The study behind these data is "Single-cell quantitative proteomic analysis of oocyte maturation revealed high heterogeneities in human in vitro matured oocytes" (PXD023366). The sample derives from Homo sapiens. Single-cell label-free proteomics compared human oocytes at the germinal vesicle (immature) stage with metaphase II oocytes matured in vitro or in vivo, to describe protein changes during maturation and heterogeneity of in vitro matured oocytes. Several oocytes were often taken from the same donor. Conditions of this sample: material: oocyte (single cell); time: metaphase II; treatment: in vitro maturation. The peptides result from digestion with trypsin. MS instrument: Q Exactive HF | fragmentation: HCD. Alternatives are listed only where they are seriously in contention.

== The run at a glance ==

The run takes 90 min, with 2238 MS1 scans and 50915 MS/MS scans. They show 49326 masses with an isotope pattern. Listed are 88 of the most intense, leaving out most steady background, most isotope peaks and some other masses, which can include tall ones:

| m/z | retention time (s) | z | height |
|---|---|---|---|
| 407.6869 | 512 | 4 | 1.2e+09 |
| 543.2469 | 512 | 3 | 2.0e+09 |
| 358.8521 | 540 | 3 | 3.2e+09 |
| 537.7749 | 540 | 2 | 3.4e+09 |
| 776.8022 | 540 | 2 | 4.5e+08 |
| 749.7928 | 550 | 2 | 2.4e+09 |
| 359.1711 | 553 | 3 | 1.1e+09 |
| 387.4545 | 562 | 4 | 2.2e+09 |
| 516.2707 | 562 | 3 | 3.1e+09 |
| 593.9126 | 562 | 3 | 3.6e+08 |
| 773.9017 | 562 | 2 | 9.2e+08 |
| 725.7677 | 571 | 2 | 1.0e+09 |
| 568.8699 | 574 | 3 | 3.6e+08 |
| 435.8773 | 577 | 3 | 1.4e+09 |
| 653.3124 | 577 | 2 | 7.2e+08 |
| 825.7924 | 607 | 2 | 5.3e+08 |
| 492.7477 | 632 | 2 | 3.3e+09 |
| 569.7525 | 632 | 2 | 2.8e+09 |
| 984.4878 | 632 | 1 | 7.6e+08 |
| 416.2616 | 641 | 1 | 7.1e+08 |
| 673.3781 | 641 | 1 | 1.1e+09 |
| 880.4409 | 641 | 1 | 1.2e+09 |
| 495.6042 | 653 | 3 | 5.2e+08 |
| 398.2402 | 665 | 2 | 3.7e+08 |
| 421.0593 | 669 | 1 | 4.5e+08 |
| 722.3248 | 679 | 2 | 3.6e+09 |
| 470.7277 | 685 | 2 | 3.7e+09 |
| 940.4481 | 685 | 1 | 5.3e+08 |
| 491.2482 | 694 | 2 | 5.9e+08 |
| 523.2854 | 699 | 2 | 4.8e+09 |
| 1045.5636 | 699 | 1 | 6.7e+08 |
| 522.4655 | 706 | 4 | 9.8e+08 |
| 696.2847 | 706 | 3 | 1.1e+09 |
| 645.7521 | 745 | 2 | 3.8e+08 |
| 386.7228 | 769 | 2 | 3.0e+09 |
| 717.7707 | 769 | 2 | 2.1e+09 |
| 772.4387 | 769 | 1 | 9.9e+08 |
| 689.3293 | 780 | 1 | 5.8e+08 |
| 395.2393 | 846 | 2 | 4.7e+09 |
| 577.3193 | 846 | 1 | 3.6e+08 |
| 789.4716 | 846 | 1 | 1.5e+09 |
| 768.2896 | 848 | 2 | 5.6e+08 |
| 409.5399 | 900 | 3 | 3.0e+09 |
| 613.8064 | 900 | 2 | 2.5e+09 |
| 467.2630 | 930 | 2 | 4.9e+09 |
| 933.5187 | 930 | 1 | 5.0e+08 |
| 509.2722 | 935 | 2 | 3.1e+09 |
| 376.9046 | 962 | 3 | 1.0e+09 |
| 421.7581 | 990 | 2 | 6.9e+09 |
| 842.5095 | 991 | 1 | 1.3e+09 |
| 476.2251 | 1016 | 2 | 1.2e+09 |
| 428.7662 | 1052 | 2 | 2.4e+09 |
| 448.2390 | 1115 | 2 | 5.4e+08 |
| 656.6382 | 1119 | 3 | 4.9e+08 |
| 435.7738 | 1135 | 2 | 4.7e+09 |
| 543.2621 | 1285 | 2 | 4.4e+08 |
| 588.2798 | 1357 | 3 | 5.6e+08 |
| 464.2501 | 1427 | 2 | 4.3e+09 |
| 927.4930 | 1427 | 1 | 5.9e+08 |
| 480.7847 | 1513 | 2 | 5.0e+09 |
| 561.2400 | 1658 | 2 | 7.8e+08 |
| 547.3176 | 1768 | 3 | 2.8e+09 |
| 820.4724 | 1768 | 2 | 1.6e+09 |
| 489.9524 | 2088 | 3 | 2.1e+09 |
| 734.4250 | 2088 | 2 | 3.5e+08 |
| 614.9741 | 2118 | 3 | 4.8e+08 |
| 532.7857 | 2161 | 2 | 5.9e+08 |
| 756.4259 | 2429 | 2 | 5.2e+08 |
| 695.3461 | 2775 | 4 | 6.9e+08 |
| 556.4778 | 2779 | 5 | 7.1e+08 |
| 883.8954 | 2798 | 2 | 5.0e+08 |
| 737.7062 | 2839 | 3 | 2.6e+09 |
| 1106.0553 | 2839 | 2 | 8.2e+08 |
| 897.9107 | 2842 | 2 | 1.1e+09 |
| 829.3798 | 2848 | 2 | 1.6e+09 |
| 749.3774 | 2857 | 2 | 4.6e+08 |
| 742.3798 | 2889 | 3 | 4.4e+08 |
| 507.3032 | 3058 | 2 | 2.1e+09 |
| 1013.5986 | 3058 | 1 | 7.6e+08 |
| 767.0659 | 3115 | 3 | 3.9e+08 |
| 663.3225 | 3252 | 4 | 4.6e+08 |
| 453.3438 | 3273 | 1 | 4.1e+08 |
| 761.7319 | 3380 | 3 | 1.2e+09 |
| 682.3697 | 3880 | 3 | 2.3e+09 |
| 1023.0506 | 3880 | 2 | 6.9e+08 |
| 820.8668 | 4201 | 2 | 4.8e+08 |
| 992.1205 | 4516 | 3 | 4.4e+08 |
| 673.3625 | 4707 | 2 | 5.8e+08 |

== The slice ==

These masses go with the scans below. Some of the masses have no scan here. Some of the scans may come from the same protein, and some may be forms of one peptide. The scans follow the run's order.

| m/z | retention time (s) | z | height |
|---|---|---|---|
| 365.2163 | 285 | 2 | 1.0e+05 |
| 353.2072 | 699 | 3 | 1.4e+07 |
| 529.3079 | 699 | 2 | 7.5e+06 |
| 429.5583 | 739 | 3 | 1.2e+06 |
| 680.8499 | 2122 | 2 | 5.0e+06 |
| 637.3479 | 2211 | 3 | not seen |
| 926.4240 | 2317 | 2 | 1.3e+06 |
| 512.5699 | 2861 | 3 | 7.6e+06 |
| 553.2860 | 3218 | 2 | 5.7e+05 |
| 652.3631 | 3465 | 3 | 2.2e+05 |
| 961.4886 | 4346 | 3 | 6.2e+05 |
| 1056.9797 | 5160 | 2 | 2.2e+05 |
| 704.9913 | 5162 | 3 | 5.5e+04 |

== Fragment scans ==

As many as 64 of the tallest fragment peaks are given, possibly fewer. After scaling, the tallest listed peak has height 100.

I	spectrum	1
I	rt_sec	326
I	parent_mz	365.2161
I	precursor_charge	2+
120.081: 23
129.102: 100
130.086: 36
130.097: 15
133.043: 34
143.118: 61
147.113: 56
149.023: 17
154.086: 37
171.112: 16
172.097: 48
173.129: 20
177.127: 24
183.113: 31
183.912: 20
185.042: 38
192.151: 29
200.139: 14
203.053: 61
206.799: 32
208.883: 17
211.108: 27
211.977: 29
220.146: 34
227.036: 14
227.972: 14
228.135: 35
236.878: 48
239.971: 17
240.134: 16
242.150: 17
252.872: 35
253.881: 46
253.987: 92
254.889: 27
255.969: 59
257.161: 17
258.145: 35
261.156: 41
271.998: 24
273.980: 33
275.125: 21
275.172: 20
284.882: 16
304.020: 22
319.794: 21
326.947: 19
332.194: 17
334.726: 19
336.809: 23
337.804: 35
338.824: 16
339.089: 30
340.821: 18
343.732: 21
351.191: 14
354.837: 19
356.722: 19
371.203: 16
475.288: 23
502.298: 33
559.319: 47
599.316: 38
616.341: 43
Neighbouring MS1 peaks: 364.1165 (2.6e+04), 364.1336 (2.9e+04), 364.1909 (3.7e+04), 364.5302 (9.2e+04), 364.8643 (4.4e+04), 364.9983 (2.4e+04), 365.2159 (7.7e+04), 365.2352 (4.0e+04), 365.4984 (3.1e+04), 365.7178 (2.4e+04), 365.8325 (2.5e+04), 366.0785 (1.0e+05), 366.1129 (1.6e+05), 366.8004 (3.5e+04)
Best candidate: LGNINAK - 50% / LGGQINK - 10% / anything else - 40%
The fragments do not clearly separate these candidates.
Fragment matches for the leading candidate: 147.113 is y1, 332.194 is y3, 559.319 is y5, 616.341 is y6, 171.112 is b2, 129.102 is y1-H2O, 130.086 is y1-NH3, 200.139 is y2-H2O, 599.316 is y6-NH3, 143.118 is a2, 257.161 is a3

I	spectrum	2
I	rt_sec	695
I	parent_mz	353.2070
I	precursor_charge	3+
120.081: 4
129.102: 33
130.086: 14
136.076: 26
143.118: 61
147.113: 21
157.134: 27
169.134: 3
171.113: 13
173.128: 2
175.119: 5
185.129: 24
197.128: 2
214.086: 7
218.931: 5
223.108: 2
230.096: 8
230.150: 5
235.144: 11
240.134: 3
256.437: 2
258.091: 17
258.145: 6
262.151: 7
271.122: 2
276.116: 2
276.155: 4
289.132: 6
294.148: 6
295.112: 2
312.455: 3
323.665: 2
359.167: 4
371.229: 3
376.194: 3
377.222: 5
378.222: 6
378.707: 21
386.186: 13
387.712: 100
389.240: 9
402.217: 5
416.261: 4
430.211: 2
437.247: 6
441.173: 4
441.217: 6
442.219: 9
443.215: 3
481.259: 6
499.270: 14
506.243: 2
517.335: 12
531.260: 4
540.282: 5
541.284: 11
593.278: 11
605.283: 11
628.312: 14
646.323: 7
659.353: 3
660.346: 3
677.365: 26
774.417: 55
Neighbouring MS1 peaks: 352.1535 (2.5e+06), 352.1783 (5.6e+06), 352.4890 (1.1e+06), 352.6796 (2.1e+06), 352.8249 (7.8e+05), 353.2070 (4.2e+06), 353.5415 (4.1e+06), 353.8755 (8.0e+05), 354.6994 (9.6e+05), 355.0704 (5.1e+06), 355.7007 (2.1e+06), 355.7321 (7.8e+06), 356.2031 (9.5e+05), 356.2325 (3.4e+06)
Best candidate: LAVPC[Carbamidomethyl]KLEK - 99%
Source protein: Transducin-like enhancer protein 6 (TLE6, Q9H808)
Fragment matches: 147.113 is y1, 276.155 is y2, 389.240 is y3, 517.335 is y4, 677.365 is y5, 774.417 is y6, 387.712 is y6(2+), 437.247 is y7(2+), 185.129 is b2, 541.284 is b5, 129.102 is y1-H2O, 130.086 is y1-NH3, 258.145 is y2-H2O, 371.229 is y3-H2O, 659.353 is y5-H2O, 378.707 is y6-H2O(2+), 157.134 is a2, 143.118 is int AV-CO, 169.134 is int VP-CO, 171.113 is int AV, 197.128 is int VP, 230.096 is int PC[Carbamidomethyl]-CO, 258.091 is int PC[Carbamidomethyl], 289.132 is int C[Carbamidomethyl]K, 386.186 is int PC[Carbamidomethyl]K, 402.217 is int C[Carbamidomethyl]KL, 499.270 is int PC[Carbamidomethyl]KL, 531.260 is int C[Carbamidomethyl]KLE, 628.312 is int PC[Carbamidomethyl]KLE

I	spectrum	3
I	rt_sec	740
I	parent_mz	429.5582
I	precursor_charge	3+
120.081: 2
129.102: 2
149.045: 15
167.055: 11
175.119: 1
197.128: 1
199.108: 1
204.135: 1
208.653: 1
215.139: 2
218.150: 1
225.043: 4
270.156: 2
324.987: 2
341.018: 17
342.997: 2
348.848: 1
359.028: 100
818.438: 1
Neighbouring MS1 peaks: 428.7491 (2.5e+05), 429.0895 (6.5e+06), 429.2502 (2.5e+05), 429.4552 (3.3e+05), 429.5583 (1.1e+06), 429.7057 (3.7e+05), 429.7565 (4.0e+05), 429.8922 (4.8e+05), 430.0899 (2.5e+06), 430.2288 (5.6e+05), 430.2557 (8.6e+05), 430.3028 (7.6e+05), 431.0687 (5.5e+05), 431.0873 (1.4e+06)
Best candidate: ELPETDADLKR - 90%
Source protein: Histone PARylation factor 1 (HPF1, Q9NWY4) (or a close relative)
Fragment matches: 175.119 is y1, 208.653 is y3(2+), 818.438 is y7, 348.848 is y9(3+), 215.139 is a2

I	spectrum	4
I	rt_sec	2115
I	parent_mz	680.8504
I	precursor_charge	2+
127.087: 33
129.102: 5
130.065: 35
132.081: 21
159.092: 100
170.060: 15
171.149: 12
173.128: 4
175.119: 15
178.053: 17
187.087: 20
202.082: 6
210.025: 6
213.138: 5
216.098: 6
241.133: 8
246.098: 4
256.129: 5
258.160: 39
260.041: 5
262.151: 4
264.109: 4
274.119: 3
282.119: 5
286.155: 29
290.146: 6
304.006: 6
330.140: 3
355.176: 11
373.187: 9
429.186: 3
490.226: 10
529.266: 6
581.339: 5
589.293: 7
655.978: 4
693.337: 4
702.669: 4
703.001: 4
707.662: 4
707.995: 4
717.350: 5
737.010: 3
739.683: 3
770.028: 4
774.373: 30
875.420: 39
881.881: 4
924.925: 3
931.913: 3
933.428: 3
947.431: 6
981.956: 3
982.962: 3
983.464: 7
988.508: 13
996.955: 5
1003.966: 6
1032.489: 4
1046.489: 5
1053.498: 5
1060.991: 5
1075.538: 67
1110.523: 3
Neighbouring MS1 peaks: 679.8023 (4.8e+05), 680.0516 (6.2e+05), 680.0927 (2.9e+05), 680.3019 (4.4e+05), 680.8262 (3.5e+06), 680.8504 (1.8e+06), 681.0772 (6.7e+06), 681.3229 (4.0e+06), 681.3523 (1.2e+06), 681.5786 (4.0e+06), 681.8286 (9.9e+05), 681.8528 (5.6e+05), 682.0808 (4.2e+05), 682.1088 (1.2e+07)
Best candidate: VWSLTGQVAEDR - 98%
Source protein: Transducin-like enhancer protein 6 (TLE6, Q9H808)
Fragment matches: 175.119 is y1, 290.146 is y2, 490.226 is y4, 589.293 is y5, 717.350 is y6, 774.373 is y7, 875.420 is y8, 988.508 is y9, 1075.538 is y10, 286.155 is b2, 373.187 is b3, 529.266 is y10-H2O(2+), 355.176 is b3-H2O, 258.160 is a2, 274.119 is int WS, 159.092 is imm. W

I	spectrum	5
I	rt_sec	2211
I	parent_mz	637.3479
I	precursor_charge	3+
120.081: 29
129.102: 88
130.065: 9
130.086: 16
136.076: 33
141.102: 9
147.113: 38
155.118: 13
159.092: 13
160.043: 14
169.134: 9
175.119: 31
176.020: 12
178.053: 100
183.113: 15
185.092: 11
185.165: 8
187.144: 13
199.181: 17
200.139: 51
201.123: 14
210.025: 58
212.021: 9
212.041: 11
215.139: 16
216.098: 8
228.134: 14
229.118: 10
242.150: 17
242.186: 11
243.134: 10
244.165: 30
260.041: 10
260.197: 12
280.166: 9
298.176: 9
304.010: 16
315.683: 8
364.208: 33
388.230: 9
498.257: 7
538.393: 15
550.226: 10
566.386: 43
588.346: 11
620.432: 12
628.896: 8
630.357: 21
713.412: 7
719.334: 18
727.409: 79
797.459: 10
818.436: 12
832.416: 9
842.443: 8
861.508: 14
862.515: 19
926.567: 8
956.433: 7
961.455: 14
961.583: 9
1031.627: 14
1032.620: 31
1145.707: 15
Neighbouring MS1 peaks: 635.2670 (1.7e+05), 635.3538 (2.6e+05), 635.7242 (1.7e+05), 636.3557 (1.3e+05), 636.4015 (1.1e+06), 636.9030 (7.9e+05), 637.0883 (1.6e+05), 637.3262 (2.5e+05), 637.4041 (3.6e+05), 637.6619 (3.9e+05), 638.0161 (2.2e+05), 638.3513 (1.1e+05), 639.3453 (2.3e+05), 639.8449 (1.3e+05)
Best candidate: NLPSLAKQGASDPPTVASR via the M+1 peak - 70% / anything else - 30%
Source protein: Ladinin-1 (LAD1, O00515), if the peptide is right
Fragment matches: 175.119 is y1, 630.357 is y6, 315.683 is y6(2+), 727.409 is y7, 364.208 is y7(2+), 842.443 is y8, 228.134 is b2, 200.139 is a2

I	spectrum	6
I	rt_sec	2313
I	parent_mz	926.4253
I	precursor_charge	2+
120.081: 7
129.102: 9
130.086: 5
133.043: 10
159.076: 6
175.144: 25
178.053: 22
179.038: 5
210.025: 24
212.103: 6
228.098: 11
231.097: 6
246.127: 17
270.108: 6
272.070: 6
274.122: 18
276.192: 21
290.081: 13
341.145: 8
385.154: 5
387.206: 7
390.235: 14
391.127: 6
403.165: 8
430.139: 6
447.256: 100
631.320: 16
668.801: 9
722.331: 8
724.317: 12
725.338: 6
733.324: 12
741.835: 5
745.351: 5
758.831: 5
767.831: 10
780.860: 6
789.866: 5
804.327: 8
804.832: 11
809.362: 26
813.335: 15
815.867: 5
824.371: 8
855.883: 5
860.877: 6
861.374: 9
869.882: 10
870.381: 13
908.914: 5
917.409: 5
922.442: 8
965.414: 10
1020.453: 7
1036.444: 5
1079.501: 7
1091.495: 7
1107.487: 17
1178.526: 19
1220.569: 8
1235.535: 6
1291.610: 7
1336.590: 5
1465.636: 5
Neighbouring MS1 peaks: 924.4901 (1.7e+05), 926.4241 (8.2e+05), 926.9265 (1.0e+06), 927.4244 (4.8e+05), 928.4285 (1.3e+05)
Best candidate: PDSNFAERSEEQ[Deamidated]VSGAK - 50% / anything else - 50%
Source protein: 2-hydroxyacyl-CoA lyase 1 (HACL1, Q9UJ83), if the peptide is right
Fragment matches: 1220.569 is y11, 1291.610 is y12, 917.409 is b8, 129.102 is y1-H2O, 130.086 is y1-NH3, 120.081 is imm. F

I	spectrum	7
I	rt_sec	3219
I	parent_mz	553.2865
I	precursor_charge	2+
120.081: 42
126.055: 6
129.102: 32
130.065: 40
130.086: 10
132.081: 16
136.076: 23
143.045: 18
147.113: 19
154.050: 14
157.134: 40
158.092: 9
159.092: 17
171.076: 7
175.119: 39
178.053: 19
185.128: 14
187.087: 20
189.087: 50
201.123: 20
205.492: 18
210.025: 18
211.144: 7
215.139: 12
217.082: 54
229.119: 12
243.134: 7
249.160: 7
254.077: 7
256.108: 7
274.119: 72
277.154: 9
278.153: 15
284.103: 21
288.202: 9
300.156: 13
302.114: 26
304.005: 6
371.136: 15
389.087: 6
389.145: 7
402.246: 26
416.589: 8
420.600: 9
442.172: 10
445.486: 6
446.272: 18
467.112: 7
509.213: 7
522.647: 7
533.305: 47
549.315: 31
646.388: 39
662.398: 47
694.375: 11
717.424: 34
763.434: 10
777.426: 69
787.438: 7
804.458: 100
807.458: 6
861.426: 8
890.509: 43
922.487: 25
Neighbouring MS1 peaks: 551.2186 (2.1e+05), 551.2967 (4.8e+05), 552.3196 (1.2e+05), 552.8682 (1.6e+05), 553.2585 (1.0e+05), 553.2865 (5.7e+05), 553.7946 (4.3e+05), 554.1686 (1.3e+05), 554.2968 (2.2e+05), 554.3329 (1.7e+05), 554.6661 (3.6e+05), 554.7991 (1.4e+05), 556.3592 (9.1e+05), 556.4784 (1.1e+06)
Best candidate: DWSALSSLAR - 99%
Source protein: Ladinin-1 (LAD1, O00515)
Fragment matches: 175.119 is y1, 446.272 is y4, 533.305 is y5, 646.388 is y6, 717.424 is y7, 804.458 is y8, 302.114 is b2, 389.145 is b3, 158.092 is y1-NH3, 787.438 is y8-NH3, 284.103 is b2-H2O, 371.136 is b3-H2O, 442.172 is b4-H2O, 274.119 is a2, 159.092 is imm. W
Further peaks fit a co-eluting peptide: AIDLFTDAIK, 2+, precursor 553.81. Ions: 147.113 is y1, 185.128 is b2, 300.156 is b3, 694.375 is y6, 807.458 is y7, 922.487 is y8

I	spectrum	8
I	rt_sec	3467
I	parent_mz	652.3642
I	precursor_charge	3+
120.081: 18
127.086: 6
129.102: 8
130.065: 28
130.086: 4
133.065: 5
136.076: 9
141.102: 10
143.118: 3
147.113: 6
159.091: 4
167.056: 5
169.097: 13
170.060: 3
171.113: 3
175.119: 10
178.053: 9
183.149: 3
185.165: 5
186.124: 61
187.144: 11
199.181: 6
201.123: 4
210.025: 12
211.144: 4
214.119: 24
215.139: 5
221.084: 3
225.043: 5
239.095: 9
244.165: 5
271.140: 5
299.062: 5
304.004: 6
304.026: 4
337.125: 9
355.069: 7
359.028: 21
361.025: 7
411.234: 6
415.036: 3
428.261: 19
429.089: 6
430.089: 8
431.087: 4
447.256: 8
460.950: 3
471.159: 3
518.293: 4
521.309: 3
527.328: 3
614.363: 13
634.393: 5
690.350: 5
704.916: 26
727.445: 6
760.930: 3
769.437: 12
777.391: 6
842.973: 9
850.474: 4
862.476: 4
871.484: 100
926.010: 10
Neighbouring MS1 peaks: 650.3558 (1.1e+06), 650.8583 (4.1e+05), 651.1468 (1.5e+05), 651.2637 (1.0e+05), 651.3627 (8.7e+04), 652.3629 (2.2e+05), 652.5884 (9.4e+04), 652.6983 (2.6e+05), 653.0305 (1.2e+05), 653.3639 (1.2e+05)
Best candidate: NVGFEPVRDTLLSVPGVR - 99%
Source protein: Probable proton-coupled zinc antiporter SLC30A3 (SLC30A3, Q99726)
Fragment matches: 175.119 is y1, 428.261 is y4, 527.328 is y5, 614.363 is y6, 727.445 is y7, 704.916 is y13(2+), 769.437 is y14(2+), 842.973 is y15(2+), 871.484 is y16(2+), 214.119 is b2, 271.140 is b3, 411.234 is y4-NH3, 760.930 is y14-NH3(2+), 862.476 is y16-H2O(2+), 186.124 is a2, 187.144 is int TL-CO, 201.123 is int LS, 215.139 is int TL, 120.081 is imm. F

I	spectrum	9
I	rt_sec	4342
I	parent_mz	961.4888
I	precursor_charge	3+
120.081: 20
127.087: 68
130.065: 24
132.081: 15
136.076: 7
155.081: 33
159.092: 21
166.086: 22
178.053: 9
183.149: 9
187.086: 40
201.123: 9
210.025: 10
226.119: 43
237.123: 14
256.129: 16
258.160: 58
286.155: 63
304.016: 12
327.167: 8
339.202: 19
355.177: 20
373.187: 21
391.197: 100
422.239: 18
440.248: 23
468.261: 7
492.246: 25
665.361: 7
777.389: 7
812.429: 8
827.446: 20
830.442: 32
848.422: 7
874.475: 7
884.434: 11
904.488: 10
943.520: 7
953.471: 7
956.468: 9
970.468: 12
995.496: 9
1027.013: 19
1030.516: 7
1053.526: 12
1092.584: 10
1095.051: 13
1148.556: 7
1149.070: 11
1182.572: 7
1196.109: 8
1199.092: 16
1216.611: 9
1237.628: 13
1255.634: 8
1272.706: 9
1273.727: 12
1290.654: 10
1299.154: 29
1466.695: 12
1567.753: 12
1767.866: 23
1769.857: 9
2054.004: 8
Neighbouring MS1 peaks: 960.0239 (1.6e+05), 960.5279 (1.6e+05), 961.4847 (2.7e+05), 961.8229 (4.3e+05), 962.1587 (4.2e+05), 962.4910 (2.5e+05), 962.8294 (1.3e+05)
Best candidate: VWSLTGQVAEDRFPESHLPIQTPGAF - 90%
Source protein: Transducin-like enhancer protein 6 (TLE6, Q9H808)
Fragment matches: 166.086 is y1, 237.123 is y2, 391.197 is y4, 492.246 is y5, 830.442 is y8, 943.520 is y9, 1199.092 is y22(2+), 1255.634 is y23(2+), 1299.154 is y24(2+), 286.155 is b2, 373.187 is b3, 970.468 is b17(2+), 1027.013 is b18(2+), 1196.109 is b21(2+), 812.429 is y8-H2O, 355.177 is b3-H2O, 468.261 is b4-H2O, 1237.628 is b22-H2O(2+), 258.160 is a2, 127.087 is int PG-CO, 155.081 is int PG, 201.123 is int SL, 226.119 is int PGA, 256.129 is int TPG, 327.167 is int QTP, 339.202 is int PIQ, 440.248 is int PIQT, 120.081 is imm. F, 159.092 is imm. W

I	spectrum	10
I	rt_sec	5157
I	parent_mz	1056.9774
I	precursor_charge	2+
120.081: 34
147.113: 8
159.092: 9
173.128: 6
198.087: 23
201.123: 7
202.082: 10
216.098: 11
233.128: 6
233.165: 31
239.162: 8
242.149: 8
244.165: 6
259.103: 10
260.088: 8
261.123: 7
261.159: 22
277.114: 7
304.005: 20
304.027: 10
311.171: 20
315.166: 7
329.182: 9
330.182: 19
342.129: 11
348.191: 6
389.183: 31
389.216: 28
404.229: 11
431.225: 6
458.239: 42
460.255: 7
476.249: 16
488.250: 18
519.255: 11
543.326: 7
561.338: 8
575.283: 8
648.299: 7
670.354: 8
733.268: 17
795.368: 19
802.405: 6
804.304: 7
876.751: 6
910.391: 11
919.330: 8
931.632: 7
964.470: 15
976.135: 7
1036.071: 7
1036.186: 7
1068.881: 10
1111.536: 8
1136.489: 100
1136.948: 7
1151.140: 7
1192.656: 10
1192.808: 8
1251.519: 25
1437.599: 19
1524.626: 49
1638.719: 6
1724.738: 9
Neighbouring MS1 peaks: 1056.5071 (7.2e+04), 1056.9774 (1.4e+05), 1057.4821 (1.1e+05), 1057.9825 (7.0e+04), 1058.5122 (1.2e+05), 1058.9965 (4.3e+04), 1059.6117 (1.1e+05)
Best candidate: FLQSISWDPEDFEDAWK - 90%
Source protein: Transducin-like enhancer protein 6 (TLE6, Q9H808)
Fragment matches: 147.113 is y1, 404.229 is y3, 519.255 is y4, 648.299 is y5, 795.368 is y6, 910.391 is y7, 1136.489 is y9, 1251.519 is y10, 1437.599 is y11, 1524.626 is y12, 1724.738 is y14, 261.159 is b2, 389.216 is b3, 476.249 is b4, 458.239 is b4-H2O, 233.165 is a2, 173.128 is int SI-CO, 198.087 is int QS-H2O, 201.123 is int SI, 216.098 is int QS, 242.149 is int LQ, 311.171 is int LQS-H2O, 329.182 is int LQS, 342.129 is int DPE, 733.268 is int PEDFED, 120.081 is imm. F, 159.092 is imm. W

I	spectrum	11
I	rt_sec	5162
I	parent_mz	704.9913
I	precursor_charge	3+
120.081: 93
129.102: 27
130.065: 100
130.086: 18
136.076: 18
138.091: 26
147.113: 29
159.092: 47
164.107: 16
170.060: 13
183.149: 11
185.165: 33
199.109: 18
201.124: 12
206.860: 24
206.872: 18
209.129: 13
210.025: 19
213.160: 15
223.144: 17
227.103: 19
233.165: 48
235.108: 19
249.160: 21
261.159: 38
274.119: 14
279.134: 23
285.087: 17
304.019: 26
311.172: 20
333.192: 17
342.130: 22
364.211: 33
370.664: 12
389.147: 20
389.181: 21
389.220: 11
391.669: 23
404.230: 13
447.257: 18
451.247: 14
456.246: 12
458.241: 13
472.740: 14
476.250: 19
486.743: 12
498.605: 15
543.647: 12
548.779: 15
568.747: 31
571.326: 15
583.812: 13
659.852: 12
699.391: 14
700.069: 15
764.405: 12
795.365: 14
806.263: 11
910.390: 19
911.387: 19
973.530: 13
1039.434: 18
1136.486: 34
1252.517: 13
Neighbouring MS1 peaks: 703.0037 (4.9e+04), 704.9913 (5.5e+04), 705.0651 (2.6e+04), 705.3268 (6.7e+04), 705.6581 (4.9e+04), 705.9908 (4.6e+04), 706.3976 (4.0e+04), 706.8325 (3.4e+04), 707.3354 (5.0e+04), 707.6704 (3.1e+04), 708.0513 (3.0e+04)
Same neutral mass as scan 10, at another charge and at about the same time. Recurring here: scan 10's b2, b3, b4, y1, y3, y6, y7 and y9.
Best candidate: FLQSISWDPEDFEDAWK - 99%
Source protein: Transducin-like enhancer protein 6 (TLE6, Q9H808)
Fragment matches: 147.113 is y1, 333.192 is y2, 404.230 is y3, 795.365 is y6, 910.390 is y7, 1039.434 is y8, 1136.486 is y9, 568.747 is y9(2+), 261.159 is b2, 389.220 is b3, 476.250 is b4, 129.102 is y1-H2O, 130.086 is y1-NH3, 389.181 is y6-H2O(2+), 458.241 is b4-H2O, 571.326 is b5-H2O, 233.165 is a2, 342.130 is int DPE, 389.147 is int SWD, 120.081 is imm. F, 159.092 is imm. W, 911.387 is y7+i

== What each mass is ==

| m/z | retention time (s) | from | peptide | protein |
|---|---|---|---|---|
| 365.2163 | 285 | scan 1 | LGNINAK (uncertain) | - |
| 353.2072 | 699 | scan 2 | LAVPC[Carbamidomethyl]KLEK | TLE6 |
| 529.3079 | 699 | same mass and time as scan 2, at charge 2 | LAVPC[Carbamidomethyl]KLEK | TLE6 |
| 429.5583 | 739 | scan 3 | ELPETDADLKR | HPF1 (or a close relative) |
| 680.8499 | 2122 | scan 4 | VWSLTGQVAEDR | TLE6 |
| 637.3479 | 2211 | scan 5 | NLPSLAKQGASDPPTVASR via the M+1 peak (uncertain) | LAD1, if the peptide is right |
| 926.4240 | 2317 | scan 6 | PDSNFAERSEEQ[Deamidated]VSGAK (uncertain) | HACL1, if the peptide is right |
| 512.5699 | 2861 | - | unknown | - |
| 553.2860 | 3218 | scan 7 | DWSALSSLAR | LAD1 |
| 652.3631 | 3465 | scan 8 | NVGFEPVRDTLLSVPGVR | SLC30A3 |
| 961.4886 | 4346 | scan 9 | VWSLTGQVAEDRFPESHLPIQTPGAF | TLE6 |
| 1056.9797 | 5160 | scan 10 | FLQSISWDPEDFEDAWK | TLE6 |
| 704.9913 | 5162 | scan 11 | FLQSISWDPEDFEDAWK | TLE6 |

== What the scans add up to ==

- Scans 2, 4, 9, 10 and 11: 4 peptides of Transducin-like enhancer protein 6 (TLE6, Q9H808). These scans cover residues 243-259, 271-279 and 311-336 of its 572 residues.